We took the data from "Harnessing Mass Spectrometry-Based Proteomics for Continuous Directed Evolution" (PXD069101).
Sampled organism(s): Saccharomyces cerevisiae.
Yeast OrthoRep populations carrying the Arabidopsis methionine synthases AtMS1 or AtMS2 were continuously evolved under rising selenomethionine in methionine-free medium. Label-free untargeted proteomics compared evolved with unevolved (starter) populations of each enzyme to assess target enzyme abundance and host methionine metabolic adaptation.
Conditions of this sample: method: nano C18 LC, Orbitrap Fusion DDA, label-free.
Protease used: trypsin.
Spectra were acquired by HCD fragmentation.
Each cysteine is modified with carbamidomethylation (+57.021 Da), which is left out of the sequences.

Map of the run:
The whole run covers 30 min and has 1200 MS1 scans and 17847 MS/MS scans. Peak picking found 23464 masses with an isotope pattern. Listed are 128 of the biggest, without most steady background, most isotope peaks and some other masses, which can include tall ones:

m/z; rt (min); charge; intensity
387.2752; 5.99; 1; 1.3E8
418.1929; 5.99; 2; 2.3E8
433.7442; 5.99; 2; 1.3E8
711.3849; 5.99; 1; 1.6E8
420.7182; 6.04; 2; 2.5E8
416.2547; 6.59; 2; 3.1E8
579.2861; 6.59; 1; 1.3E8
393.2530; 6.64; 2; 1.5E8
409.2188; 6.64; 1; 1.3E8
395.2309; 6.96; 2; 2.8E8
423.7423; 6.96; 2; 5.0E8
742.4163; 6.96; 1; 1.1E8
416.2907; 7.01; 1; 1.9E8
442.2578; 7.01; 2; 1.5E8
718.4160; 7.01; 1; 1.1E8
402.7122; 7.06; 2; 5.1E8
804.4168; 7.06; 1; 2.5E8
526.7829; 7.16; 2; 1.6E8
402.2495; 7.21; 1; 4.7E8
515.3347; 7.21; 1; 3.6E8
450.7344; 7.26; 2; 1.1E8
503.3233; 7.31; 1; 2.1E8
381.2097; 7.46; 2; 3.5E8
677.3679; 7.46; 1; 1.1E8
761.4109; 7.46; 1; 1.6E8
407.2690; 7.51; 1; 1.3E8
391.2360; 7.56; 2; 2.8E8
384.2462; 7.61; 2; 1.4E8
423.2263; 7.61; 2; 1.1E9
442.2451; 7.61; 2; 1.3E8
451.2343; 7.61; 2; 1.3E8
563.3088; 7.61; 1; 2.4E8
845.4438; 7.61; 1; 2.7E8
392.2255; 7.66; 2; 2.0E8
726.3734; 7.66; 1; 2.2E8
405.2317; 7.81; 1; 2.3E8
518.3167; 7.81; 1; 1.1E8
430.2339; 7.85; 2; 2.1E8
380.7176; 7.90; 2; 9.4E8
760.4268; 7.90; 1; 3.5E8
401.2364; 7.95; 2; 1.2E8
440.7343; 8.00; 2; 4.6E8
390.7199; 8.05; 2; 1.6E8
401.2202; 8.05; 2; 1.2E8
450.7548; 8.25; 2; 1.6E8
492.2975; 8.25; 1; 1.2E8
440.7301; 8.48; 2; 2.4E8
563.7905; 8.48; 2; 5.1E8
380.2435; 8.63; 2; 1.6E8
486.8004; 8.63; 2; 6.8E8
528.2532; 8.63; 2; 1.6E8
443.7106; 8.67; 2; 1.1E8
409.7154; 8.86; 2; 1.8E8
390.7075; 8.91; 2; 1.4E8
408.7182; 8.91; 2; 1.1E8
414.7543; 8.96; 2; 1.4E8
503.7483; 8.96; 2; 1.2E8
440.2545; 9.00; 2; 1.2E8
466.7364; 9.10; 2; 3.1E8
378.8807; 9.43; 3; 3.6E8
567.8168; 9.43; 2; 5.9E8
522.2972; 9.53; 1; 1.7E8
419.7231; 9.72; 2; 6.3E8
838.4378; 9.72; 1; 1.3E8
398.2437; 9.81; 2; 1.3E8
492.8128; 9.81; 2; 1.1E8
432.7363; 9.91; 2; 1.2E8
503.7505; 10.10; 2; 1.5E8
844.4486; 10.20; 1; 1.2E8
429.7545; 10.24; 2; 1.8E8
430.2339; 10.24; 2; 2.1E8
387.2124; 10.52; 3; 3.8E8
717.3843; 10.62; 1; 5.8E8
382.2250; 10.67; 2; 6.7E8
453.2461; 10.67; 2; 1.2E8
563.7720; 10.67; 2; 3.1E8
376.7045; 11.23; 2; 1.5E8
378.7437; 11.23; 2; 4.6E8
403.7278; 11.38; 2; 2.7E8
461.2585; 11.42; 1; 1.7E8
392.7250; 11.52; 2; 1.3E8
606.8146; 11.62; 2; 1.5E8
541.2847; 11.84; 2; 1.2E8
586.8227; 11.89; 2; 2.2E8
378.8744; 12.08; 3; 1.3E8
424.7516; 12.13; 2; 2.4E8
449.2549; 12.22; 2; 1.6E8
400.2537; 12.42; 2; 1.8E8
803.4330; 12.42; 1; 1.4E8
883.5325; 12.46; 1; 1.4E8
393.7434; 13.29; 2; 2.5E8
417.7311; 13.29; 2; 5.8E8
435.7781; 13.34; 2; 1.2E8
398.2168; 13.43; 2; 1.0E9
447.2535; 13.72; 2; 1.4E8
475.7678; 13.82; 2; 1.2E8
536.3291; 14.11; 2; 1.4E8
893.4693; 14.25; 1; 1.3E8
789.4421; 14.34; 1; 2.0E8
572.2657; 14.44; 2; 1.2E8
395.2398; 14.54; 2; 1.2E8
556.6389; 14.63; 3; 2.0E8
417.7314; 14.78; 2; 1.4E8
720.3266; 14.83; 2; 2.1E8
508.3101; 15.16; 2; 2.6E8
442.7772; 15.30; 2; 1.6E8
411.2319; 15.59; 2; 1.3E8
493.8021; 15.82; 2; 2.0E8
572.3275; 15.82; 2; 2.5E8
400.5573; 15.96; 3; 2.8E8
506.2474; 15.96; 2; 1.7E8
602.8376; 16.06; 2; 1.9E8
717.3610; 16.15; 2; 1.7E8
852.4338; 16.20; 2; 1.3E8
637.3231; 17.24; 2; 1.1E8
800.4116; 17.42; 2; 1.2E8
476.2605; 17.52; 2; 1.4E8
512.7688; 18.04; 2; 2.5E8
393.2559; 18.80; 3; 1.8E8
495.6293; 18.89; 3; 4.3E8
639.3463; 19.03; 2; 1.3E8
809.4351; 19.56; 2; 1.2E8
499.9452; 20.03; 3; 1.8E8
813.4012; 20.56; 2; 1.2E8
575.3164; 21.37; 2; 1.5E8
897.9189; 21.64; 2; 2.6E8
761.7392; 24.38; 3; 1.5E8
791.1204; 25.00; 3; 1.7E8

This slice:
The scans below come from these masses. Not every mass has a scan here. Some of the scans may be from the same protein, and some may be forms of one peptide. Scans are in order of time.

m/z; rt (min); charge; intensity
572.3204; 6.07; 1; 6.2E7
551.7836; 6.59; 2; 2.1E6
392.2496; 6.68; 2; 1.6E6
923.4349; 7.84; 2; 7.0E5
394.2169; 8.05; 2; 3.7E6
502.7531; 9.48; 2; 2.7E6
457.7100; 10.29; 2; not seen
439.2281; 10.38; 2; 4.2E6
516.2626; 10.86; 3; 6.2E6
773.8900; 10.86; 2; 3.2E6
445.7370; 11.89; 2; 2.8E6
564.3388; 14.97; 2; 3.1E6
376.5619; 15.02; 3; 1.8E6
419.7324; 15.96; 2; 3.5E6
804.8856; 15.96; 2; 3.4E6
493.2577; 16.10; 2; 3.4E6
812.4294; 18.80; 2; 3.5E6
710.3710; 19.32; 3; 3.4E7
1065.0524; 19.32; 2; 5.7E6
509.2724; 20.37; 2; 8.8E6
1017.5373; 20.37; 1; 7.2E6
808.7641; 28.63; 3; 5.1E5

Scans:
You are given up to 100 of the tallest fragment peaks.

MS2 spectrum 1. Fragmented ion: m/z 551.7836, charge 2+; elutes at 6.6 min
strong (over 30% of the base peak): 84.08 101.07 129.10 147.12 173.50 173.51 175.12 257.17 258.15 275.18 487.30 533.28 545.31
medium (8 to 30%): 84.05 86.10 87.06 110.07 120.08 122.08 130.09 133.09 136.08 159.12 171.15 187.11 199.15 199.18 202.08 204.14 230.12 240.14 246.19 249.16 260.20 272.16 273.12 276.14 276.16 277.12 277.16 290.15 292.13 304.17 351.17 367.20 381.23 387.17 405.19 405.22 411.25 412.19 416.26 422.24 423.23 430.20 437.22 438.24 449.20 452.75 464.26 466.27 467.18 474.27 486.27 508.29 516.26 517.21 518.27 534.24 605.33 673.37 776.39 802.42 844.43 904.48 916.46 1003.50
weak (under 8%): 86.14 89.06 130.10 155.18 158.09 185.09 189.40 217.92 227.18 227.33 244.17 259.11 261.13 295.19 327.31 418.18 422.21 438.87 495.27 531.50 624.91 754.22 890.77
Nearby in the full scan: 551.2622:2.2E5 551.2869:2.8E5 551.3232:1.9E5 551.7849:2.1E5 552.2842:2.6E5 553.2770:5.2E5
What each peak is:
275.18,y2
129.10,y1-H2O
258.15,y2-NH3
147.12,y1
101.07,Q immonium
257.17,y2-H2O
84.08,K-NH3 immonium
545.31,y5
84.05,E-H2O immonium
130.09,y1-NH3
474.27,y4
430.20,b4
916.46,y8
87.06,N immonium
159.12,a2
412.19,b4-H2O
1003.50,y9
187.11,b2
802.42,y7
673.37,y6
What it could be:
1. VSNEQAAQQK (confident, 99%)
Protein: rRNA biogenesis protein RRP5 (RRP5, Q05022)

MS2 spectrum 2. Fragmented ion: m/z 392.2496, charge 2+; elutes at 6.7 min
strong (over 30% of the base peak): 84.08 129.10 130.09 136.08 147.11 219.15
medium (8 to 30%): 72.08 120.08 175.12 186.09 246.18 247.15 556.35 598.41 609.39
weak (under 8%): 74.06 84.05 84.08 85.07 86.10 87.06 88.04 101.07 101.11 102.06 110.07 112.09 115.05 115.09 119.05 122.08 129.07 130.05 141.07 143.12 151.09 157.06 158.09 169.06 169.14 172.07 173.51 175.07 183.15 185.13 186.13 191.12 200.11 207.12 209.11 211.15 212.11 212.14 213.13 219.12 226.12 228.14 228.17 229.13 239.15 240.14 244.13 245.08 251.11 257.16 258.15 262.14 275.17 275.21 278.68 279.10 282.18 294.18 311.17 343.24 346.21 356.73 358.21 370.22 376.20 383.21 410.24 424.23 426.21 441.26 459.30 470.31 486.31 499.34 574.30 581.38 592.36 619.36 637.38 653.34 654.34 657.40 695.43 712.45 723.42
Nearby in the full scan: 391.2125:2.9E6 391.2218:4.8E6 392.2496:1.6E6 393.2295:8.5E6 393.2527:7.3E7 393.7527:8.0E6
What each peak is:
84.08,K-NH3 immonium
147.11,y1
129.10,y1-H2O
130.09,y1-NH3
246.18,y2
72.08,V immonium
609.39,a6
598.41,y5
186.09,b2
712.45,y6
441.26,b4
499.34,y4
158.09,a2
169.06,b2-NH3
637.38,b6
101.11,K immonium
228.17,y2-H2O
356.73,y6^2
424.23,b4-NH3
343.24,y3
257.16,a3
87.06,N immonium
581.38,y5-NH3
112.09,R-NH3 immonium
370.22,internal NVR
695.43,y6-NH3
What it could be:
1. ANVRPVK (confident, 99%)
Protein: Homoisocitrate dehydrogenase, mitochondrial (LYS12, P40495)

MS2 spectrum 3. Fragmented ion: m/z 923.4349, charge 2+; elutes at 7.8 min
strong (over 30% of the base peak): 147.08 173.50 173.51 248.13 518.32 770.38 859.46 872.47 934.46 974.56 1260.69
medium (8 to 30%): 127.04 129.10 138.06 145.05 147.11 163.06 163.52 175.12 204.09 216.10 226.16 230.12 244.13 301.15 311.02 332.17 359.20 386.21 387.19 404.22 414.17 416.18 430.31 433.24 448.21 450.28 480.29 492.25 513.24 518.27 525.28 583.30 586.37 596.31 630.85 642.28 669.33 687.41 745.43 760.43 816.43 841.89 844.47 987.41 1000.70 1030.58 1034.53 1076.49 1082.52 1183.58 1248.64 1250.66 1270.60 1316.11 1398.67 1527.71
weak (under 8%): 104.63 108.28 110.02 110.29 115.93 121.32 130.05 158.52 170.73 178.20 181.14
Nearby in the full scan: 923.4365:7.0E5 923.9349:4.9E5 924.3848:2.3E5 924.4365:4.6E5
What each peak is:
770.38,b7
248.13,y2
147.08,y1
1082.52,b10
1398.67,b13
301.15,y3-H2O
669.33,b6
230.12,y2-H2O
1076.49,y10
416.18,internal NAET
1183.58,b11
841.89,b16-NH3^2
642.28,internal PENAET
1527.71,b14
1270.60,b12
448.21,y4
226.16,b2
130.05,y1-NH3
What it could be:
1. KPENAETPSQTSQEATQ (confident, 99%)
Protein: Sterol 24-C-methyltransferase ERG6 (ERG6, P25087)

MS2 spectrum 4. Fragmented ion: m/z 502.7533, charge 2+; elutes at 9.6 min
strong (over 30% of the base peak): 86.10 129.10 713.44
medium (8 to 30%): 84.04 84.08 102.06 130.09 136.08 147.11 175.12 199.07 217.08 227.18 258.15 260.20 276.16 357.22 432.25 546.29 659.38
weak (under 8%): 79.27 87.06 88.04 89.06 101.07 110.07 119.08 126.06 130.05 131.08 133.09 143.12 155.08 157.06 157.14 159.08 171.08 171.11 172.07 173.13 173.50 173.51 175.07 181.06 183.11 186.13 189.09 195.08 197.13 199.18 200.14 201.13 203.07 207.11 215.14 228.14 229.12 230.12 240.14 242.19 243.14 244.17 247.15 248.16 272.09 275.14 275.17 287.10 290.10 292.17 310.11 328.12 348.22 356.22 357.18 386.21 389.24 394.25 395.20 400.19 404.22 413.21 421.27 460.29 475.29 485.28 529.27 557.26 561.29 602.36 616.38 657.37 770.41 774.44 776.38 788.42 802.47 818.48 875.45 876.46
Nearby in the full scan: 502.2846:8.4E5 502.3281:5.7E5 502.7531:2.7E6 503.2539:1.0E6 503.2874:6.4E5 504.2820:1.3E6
What each peak is:
129.10,y1-H2O
86.10,L/I immonium
546.29,y5
84.08,K-NH3 immonium
147.11,y1
102.06,a1
260.20,y2
659.38,y6
84.04,E-H2O immonium
432.25,y4
130.09,y1-NH3
199.07,b2-H2O
217.08,b2
189.09,a2
287.10,internal NGD
529.27,y5-NH3
328.12,b3-H2O
788.42,y7
88.04,D immonium
400.19,internal INGD
357.18,internal EIN
770.41,y7-H2O
87.06,N immonium
242.19,y2-H2O
876.46,y8+i
875.45,y8
What it could be:
1. ESEINGDLK (confident, 99%)
Protein: rRNA biogenesis protein RRP5 (RRP5, Q05022)

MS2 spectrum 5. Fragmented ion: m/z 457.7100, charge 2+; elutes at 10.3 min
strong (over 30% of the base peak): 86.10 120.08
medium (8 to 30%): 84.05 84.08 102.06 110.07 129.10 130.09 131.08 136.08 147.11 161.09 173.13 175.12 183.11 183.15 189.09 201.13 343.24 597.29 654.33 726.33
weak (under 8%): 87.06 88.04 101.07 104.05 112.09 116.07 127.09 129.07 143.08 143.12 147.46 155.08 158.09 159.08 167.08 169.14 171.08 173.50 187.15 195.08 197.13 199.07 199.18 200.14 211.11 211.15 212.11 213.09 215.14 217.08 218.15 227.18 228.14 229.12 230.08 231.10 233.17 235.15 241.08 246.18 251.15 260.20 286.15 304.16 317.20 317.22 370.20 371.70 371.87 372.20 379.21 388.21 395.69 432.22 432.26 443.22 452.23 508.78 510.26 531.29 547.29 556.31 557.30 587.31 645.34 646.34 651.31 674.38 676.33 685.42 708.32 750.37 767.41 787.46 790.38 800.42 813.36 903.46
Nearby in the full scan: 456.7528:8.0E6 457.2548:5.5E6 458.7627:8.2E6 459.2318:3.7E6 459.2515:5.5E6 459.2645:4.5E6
What each peak is:
120.08,F immonium
597.29,y5
84.05,E-H2O immonium
175.12,y1
726.33,y6
161.09,a2
102.06,E immonium
189.09,b2
813.36,y7
379.21,y3
171.08,b2-H2O
510.26,y4
104.05,M immonium
158.09,y1-NH3
708.32,y6-H2O
112.09,R-NH3 immonium
What it could be:
1. TSESMGFR (confident, 99%)
Protein: Methylenetetrahydrofolate dehydrogenase [NAD(+)] (MTD1, Q02046)

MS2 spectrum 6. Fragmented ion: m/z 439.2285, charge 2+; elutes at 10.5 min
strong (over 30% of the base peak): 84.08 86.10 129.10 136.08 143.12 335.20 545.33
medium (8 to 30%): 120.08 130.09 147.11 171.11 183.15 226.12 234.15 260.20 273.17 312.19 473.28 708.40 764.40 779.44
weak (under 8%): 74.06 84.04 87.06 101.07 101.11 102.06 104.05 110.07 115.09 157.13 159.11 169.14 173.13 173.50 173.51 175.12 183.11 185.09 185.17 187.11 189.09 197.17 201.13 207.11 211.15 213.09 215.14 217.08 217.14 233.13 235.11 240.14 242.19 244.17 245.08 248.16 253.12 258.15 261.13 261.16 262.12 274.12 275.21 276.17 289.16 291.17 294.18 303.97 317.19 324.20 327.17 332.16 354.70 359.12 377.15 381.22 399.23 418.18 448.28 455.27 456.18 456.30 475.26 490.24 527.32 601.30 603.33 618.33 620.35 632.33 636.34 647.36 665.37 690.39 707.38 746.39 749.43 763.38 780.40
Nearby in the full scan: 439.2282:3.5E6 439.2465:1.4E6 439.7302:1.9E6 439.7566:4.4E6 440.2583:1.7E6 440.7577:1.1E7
What each peak is:
129.10,y1-H2O
84.08,K-NH3 immonium
147.11,y1
120.08,F immonium
130.09,y1-NH3
780.40,y6
84.04,E-H2O immonium
102.06,E immonium
185.09,a2
665.37,y5
213.09,b2
87.06,N immonium
101.11,K immonium
275.21,y2
456.18,b4
647.36,y5-H2O
What it could be:
1. PDENFKK (possible, 55%)
Protein: Peptidyl-prolyl cis-trans isomerase (CPR1, P14832), if the peptide is right

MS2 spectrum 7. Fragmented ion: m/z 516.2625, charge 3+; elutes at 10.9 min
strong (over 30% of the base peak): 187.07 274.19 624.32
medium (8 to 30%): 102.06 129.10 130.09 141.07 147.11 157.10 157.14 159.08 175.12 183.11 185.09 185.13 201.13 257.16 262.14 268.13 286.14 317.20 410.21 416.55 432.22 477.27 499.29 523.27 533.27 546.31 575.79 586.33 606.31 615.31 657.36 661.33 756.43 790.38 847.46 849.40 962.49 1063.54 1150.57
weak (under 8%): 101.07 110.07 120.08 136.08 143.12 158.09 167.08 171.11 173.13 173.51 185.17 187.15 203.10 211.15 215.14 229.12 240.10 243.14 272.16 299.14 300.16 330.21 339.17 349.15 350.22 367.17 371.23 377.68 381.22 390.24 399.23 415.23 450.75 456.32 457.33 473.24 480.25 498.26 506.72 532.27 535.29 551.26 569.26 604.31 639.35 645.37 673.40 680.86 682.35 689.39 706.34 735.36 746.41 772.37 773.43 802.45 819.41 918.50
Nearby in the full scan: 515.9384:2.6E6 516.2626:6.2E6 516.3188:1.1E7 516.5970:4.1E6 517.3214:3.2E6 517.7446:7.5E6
What each peak is:
624.32,y11^2
187.07,b2
159.08,a2
849.40,y7
129.10,y1-H2O
147.11,y1
1150.57,y10
575.79,y10^2
416.55,y11^3
102.06,E immonium
1063.54,y9
268.13,internal PST-H2O
606.31,y5
477.27,y4
262.14,y2
615.31,y11-H2O^2
962.49,y8
130.09,y1-NH3
523.27,y9-H2O^2
286.14,internal PST
680.86,y12^2
735.36,y6
300.16,b3
532.27,y9^2
399.23,internal IPST
272.16,a3
390.24,y3
What it could be:
1. GEIPSTLNEESKDK (confident, 99%)
Protein: Heat shock protein 26 (HSP26, P15992)

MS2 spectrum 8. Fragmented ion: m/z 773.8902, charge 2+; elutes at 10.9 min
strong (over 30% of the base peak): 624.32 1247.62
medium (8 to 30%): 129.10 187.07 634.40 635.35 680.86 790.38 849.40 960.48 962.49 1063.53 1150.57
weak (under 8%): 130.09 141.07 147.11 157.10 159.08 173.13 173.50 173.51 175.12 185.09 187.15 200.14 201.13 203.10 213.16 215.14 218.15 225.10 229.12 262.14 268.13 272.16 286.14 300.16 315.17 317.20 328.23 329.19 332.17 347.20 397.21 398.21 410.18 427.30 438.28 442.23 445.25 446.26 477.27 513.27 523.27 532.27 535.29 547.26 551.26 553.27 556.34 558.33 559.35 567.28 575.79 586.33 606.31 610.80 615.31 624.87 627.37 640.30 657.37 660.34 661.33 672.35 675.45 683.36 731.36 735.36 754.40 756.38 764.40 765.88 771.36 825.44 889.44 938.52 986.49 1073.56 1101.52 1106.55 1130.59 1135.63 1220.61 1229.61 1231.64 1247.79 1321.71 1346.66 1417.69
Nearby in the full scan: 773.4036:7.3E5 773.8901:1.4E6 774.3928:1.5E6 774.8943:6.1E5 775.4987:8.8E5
Same neutral mass as scan 7, in a different charge state and at about the same time. Shared peaks include scan 7's y7, y8, y9, y9^2, y10, y10^2, y11^2 and y12^2.
What each peak is:
624.32,y11^2
1247.62,y11
187.07,b2
129.10,y1-H2O
1150.57,y10
849.40,y7
1063.53,y9
680.86,y12^2
962.49,y8
300.16,b3
615.31,y11-H2O^2
513.27,internal PSTLN
147.11,y1
477.27,y4
215.14,internal TL
1229.61,y11-H2O
735.36,y6
575.79,y10^2
262.14,y2
185.09,internal PS
159.08,a2
286.14,internal PST
157.10,internal PS-CO
329.19,internal TLN
187.15,internal TL-CO
523.27,y9-H2O^2
268.13,internal PST-H2O
397.21,b4
272.16,a3
130.09,y1-NH3
567.28,b6-H2O
532.27,y9^2
What it could be:
1. GEIPSTLNEESKDK (confident, 99%)
Protein: Heat shock protein 26 (HSP26, P15992)

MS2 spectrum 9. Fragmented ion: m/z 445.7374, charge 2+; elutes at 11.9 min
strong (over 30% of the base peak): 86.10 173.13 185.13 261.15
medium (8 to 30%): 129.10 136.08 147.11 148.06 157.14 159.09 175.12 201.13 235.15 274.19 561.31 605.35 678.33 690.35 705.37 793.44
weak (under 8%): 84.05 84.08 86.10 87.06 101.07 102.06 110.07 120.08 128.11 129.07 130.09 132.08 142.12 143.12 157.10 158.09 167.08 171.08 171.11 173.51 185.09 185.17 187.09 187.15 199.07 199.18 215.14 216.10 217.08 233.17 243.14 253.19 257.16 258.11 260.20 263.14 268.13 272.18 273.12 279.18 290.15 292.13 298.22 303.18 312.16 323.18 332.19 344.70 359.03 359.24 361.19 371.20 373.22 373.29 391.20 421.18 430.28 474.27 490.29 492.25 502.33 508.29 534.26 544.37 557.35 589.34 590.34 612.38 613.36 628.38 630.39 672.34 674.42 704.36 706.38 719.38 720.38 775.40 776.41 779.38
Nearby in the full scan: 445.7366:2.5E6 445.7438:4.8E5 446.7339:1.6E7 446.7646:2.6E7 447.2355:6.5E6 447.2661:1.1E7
What each peak is:
86.10,L/I immonium
173.13,a2
690.35,y6
175.12,y1
201.13,b2
561.31,y5
84.05,E-H2O immonium
102.06,E immonium
361.19,y3
672.34,y6-H2O
158.09,y1-NH3
474.27,y4
273.12,y2-NH3
290.15,y2
312.16,b3-H2O
What it could be:
1. SIESLADR (confident, 99%)
Protein: CAAX prenyl protease 1 (STE24, P47154)
Likely also present: ITWTSER, 2+, precursor 446.73. Ions: b2 215.14, y3 391.20, y4 492.25, y5 678.33, y6 779.38

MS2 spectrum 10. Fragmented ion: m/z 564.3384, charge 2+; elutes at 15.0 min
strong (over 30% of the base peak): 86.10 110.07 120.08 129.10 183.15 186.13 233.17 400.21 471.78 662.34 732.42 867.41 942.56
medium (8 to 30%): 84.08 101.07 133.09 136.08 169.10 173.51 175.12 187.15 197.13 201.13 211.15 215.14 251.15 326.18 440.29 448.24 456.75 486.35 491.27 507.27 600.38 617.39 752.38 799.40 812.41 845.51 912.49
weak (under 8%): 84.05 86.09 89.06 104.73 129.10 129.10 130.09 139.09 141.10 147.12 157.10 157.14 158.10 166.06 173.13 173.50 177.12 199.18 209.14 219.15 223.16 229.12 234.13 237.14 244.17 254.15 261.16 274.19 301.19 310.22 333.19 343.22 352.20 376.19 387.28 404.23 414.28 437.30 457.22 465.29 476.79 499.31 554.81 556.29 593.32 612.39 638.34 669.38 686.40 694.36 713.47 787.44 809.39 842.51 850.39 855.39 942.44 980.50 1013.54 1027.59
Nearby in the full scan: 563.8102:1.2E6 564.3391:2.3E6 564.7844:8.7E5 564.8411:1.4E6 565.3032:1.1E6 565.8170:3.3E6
What each peak is:
942.56,y8
471.78,y8^2
86.10,L/I immonium
732.42,y6
186.13,b2
845.51,y7
175.12,y1
617.39,y5
84.08,K-NH3 immonium
326.18,internal PID
169.10,b2-NH3
486.35,y4
387.28,y3
556.29,internal PIDMV
457.22,internal PIDM
274.19,y2
158.10,y1-NH3
669.38,internal PIDMVI
What it could be:
1. GKPIDMVIVR (confident, 99%)
Protein: Homoisocitrate dehydrogenase, mitochondrial (LYS12, P40495)

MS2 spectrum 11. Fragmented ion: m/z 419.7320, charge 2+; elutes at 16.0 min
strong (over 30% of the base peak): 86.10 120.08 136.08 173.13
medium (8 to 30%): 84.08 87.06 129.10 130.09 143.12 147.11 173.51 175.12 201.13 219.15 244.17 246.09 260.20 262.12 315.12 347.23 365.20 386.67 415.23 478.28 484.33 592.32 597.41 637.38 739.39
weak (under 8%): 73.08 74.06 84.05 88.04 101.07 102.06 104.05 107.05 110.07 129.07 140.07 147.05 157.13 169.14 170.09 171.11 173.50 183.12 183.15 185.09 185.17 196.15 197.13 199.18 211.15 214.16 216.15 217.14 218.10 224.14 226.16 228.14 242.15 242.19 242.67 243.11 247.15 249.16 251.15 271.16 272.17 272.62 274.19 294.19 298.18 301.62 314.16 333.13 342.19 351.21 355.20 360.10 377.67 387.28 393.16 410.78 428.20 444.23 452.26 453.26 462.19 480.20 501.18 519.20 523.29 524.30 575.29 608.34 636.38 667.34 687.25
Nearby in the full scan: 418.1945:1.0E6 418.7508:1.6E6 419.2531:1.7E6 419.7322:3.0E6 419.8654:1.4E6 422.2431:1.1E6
What each peak is:
86.10,L/I immonium
120.08,F immonium
147.11,y1
219.15,a2
84.08,K-NH3 immonium
592.32,y5
129.10,y1-H2O
739.39,y6
347.23,y3
130.09,y1-NH3
478.28,y4
260.20,y2
315.12,internal NMS-H2O
87.06,N immonium
575.29,y5-NH3
247.15,b2
333.13,internal NMS
480.20,internal FNMS
104.05,M immonium
393.16,internal FNM
242.19,y2-H2O
What it could be:
1. VFNMSLK (confident, 99%)
Protein: rRNA biogenesis protein RRP5 (RRP5, Q05022)
Likely also present: SLLATGFK, 2+, precursor 418.75. Ions: b2 201.13, y2 294.19, y3 351.21, y4 452.26, y5 523.29, y6 636.38

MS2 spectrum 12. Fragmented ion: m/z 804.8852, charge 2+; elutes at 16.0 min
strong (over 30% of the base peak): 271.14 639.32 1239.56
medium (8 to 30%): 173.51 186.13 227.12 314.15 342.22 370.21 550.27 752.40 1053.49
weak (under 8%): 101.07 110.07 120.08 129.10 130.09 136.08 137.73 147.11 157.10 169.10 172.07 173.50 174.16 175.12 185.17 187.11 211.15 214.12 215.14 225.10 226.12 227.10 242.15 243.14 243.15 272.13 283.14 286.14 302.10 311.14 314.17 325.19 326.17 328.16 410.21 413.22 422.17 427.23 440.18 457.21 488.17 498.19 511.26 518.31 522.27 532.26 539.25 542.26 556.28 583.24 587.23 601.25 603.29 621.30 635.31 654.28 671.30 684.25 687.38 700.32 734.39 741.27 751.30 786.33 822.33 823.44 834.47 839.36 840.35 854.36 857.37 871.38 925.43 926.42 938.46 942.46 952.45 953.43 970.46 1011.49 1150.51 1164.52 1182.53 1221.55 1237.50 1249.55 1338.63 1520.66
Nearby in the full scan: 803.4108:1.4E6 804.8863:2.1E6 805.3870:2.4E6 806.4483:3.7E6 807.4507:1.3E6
What each peak is:
639.32,y6
271.14,b3
1239.56,y12
342.22,a4
314.15,y3
1053.49,y10
227.12,y2
752.40,y7
370.21,b4
186.13,internal NV-CO
550.27,internal PEVSH
413.22,y4
938.46,y9
823.44,y8
621.30,y6-H2O
1182.53,y11
129.10,a2
157.10,b2
840.35,b9-NH3
214.12,internal NV
539.25,b6-NH3
953.43,b10-NH3
1221.55,y12-H2O
328.16,internal GNVG
110.07,H immonium
1338.63,y13
225.10,internal SH
326.17,internal PEV
172.07,internal GN
410.21,b5-NH3
857.37,b9
243.15,a3
970.46,b10
227.10,internal PE
839.36,b9-H2O
302.10,internal GED
169.10,internal VS-H2O
654.28,b7-NH3
427.23,b5
671.30,b7
1164.52,y11-H2O
952.45,b10-H2O
211.15,internal IP
286.14,internal VGE
542.26,y5
556.28,b6
734.39,y7-H2O
786.33,b8
942.46,a10
187.11,internal VS
What it could be:
1. VGNVGEDDAIPEVSHA (confident, 99%)
Protein: Elongation factor 3A (YEF3, P16521)

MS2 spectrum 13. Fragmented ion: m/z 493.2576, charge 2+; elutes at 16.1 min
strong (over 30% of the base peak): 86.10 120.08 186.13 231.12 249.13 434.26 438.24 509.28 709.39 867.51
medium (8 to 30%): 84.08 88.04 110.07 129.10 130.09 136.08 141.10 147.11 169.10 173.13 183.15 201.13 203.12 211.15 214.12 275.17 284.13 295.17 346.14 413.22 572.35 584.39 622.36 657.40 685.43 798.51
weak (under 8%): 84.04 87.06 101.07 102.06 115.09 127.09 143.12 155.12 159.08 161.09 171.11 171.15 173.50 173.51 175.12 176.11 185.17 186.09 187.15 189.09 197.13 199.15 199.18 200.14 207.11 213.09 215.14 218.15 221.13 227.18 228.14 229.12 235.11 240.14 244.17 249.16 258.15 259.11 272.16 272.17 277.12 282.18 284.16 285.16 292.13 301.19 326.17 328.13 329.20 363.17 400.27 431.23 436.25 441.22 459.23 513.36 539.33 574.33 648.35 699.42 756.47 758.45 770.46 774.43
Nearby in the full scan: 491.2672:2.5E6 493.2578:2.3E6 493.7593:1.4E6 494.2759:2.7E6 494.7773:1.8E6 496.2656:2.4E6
What each peak is:
86.10,L/I immonium
509.28,y5
120.08,F immonium
709.39,y7
249.13,a2
438.24,y4
275.17,y3
136.08,Y immonium
129.10,y1-H2O
201.13,y2-NH3
147.11,y1
622.36,y6
346.14,b3-H2O
84.08,K-NH3 immonium
130.09,y1-NH3
84.04,E-H2O immonium
218.15,y2
259.11,b2-H2O
292.13,internal AYG
102.06,a1
459.23,b4-H2O
207.11,internal FS-CO
235.11,internal FS
272.16,internal SLA
200.14,y2-H2O
363.17,internal AYGA
277.12,b2
258.15,y3-NH3
What it could be:
1. EFSLAYGAK (confident, 99%)
Protein: Elongation factor 3A (YEF3, P16521) (or a close relative)

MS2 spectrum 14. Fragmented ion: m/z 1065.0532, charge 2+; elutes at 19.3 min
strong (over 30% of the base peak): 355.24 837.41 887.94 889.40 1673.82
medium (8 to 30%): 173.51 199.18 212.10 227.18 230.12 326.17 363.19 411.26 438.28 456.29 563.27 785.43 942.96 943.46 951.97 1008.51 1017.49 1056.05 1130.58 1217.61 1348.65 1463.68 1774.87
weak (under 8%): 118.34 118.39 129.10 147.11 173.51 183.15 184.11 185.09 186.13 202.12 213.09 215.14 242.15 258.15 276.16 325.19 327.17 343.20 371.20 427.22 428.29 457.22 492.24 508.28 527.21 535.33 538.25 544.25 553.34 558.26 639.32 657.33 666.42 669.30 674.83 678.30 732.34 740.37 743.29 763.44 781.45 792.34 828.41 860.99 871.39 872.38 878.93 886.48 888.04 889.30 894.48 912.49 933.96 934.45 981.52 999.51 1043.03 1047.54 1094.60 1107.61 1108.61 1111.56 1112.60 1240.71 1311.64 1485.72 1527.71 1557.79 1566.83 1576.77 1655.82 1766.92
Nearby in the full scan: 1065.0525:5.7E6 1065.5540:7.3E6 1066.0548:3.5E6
What each peak is:
889.40,y8
837.41,y15^2
1673.82,y15
887.94,y16^2
355.24,b3
1017.49,y9
456.29,b4
943.46,y17-NH3^2
1348.65,y12
1056.05,p-H2O^2
1217.61,y11
363.19,y3
230.12,internal QT
1463.68,y13
227.18,b2
563.27,y5
951.97,y17^2
199.18,a2
1130.58,y10
1774.87,y16
212.10,internal PN
326.17,internal PID
942.96,y17-H2O^2
438.28,b4-H2O
1008.51,y18^2
343.20,internal LQT
242.15,internal LQ
492.24,y4
1655.82,y15-H2O
871.39,y8-H2O
657.33,internal PIDMSL
147.11,y1
878.93,y16-H2O^2
427.22,internal TPID
457.22,internal PIDM
1566.83,b14
202.12,internal QT-CO
276.16,y2
781.45,b7
732.34,y13^2
1576.77,y14
129.10,y1-H2O
981.52,b9-H2O
912.49,b8
1240.71,b11
763.44,b7-H2O
544.25,internal PIDMS
674.83,y12^2
1766.92,b16
428.29,a4
1112.60,b10
1094.60,b10-H2O
678.30,y6
553.34,b5
872.38,y8-NH3
184.11,internal PN-CO
535.33,b5-H2O
325.19,internal LQT-H2O
828.41,y15-H2O^2
527.21,internal PNDAE
792.34,y7
894.48,b8-H2O
666.42,b6
327.17,internal QTP
258.15,y2-H2O
What it could be:
1. LLQTPIDMSLKPNDAESEK (confident, 99%)
Protein: Pyruvate decarboxylase isozyme 1 (PDC1, P06169)

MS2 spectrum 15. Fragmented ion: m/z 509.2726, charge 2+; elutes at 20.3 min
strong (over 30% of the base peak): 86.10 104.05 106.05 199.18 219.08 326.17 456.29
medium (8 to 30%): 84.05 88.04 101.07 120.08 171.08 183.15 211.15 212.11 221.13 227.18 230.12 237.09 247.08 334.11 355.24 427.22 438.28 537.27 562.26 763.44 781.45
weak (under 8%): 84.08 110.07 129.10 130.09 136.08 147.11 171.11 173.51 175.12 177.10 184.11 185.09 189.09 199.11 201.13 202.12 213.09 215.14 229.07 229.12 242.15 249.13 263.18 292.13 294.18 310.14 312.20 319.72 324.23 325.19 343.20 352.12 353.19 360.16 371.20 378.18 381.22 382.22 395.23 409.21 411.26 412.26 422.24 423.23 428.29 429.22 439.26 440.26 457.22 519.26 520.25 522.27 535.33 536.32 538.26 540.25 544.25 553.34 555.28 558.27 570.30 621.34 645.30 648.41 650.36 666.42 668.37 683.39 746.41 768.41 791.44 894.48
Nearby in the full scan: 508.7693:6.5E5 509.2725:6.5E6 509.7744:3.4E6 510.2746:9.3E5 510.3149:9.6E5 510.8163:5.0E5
Compared with scan 14, the neutral mass is about 1111.56 Da lighter. Shared peaks include that scan's b2, b3, b4, b5, b6 and b7. Shifted by that mass: that scan's y11 to 106.05 (y1 here), y12 to 237.09 (y2 here), y13 to 352.12 (y3 here), y15 to 562.26 (y5 here).
What each peak is:
104.05,M immonium
326.17,internal PID
86.10,L/I immonium
106.05,y1
199.18,a2
456.29,b4
219.08,y2-H2O
355.24,b3
237.09,y2
427.22,internal TPID
101.07,Q immonium
230.12,internal QT
227.18,b2
183.15,internal PI-CO
247.08,internal DM
562.26,y5
763.44,b7-H2O
212.11,internal QT-H2O
781.45,b7
211.15,internal PI
334.11,y3-H2O
88.04,y1-H2O
438.28,b4-H2O
84.05,Q-NH3 immonium
544.25,y5-H2O
457.22,internal PIDM
343.20,internal LQT
553.34,b5
535.33,b5-H2O
242.15,internal LQ
202.12,internal QT-CO
439.26,b4-NH3
648.41,b6-H2O
428.29,a4
294.18,internal TPI-H2O
229.12,internal ID
201.13,internal ID-CO
645.30,y6-H2O
312.20,internal TPI
360.16,internal IDM
325.19,internal LQT-H2O
666.42,b6
352.12,y3
199.11,internal TP
440.26,internal LQTP
894.48,b8-H2O
171.11,internal TP-CO
536.32,b5-NH3
What it could be:
1. LLQTPIDMS (confident, 99%)
Protein: Pyruvate decarboxylase isozyme 1 (PDC1, P06169)

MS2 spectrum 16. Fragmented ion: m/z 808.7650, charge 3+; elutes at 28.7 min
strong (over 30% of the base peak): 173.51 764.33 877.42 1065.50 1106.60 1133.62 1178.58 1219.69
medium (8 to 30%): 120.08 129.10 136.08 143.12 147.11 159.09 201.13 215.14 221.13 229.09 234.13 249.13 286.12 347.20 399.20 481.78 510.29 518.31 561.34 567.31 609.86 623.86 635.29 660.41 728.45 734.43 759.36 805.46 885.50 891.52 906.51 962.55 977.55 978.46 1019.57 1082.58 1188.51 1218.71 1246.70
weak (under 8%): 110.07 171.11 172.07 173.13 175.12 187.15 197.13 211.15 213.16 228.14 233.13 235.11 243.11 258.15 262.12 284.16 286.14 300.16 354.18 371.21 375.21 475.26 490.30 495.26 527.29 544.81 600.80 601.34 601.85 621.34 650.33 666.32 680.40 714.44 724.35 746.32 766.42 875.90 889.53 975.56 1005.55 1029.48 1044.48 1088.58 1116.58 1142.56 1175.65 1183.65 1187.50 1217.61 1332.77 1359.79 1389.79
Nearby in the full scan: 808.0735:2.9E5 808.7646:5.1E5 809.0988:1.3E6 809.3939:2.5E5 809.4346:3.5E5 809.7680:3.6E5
What each peak is:
1065.50,y9
1133.62,b10
764.33,y6
1178.58,y10
877.42,y7
1246.70,b11
567.31,b10^2
1019.57,b9
978.46,y8
120.08,F immonium
623.86,b11^2
635.29,y5
891.52,b7
1218.71,a11
136.08,Y immonium
147.11,y1
728.45,b6
962.55,b8
201.13,internal IS
221.13,a2
510.29,b9^2
347.20,y3
215.14,internal TI
481.78,b8^2
518.31,b4
129.10,y1-H2O
249.13,b2
211.15,internal PI
1088.58,y19^2
680.40,b12^2
173.13,internal IS-CO
187.15,internal TI-CO
1359.79,b12
258.15,y2-H2O
172.07,internal GN
228.14,internal NI
235.11,internal YA
746.32,y6-H2O
475.26,y4
243.11,internal AGN
197.13,internal TI-H2O
What it could be:
1. TFIRPIYAGNIISTIECQAEK (confident, 99%)
Protein: Probable electron transfer flavoprotein subunit alpha, mitochondrial (AIM45, Q12480)
Likely also present: NNGLIEATAIEAVFR, 2+, precursor 809.44. Ions: y1 175.12, b2 229.09, b3 286.12, b4 399.20, y5 621.34, y6 734.43, y7 805.46, y8 906.51, y9 977.55, y10 1106.60, y11 1219.69, y12 1332.77, y13 1389.79

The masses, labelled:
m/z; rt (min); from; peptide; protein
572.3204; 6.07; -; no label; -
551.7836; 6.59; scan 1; VSNEQAAQQK; RRP5
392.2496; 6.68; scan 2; ANVRPVK; LYS12
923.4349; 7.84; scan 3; KPENAETPSQTSQEATQ; ERG6
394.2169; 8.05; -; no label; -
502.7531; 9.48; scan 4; ESEINGDLK; RRP5
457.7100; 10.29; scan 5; TSESMGFR; MTD1
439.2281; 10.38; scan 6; PDENFKK (uncertain); CPR1, if the peptide is right
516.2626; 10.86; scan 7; GEIPSTLNEESKDK; HSP26
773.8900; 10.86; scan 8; GEIPSTLNEESKDK; HSP26
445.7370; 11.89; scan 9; SIESLADR; STE24
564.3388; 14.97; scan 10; GKPIDMVIVR; LYS12
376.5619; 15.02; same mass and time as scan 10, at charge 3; GKPIDMVIVR; LYS12
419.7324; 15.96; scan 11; VFNMSLK; RRP5
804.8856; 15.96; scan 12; VGNVGEDDAIPEVSHA; YEF3
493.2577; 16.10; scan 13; EFSLAYGAK; YEF3 (or a close relative)
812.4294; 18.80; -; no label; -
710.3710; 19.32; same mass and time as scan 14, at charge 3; LLQTPIDMSLKPNDAESEK; PDC1
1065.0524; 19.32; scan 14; LLQTPIDMSLKPNDAESEK; PDC1
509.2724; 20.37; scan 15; LLQTPIDMS; PDC1
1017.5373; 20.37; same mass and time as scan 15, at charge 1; LLQTPIDMS; PDC1
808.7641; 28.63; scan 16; TFIRPIYAGNIISTIECQAEK; AIM45

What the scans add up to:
- Scans 1, 4 and 11: 3 peptides of rRNA biogenesis protein RRP5 (RRP5, Q05022). These scans cover residues 677-686, 763-769 and 1246-1254 of its 1729 residues.
- Scans 2 and 10: 2 peptides of Homoisocitrate dehydrogenase, mitochondrial (LYS12, P40495). These scans cover residues 121-127 and 134-143 of its 371 residues.
- Scans 12 and 13: 2 peptides of Elongation factor 3A (YEF3, P16521). These scans cover residues 320-335 and 435-443 of its 1044 residues. 1 of the peptides could also come from a close relative.
- Scans 14 and 15: 2 peptides of Pyruvate decarboxylase isozyme 1 (PDC1, P06169). These scans cover residues 180-198 of its 563 residues.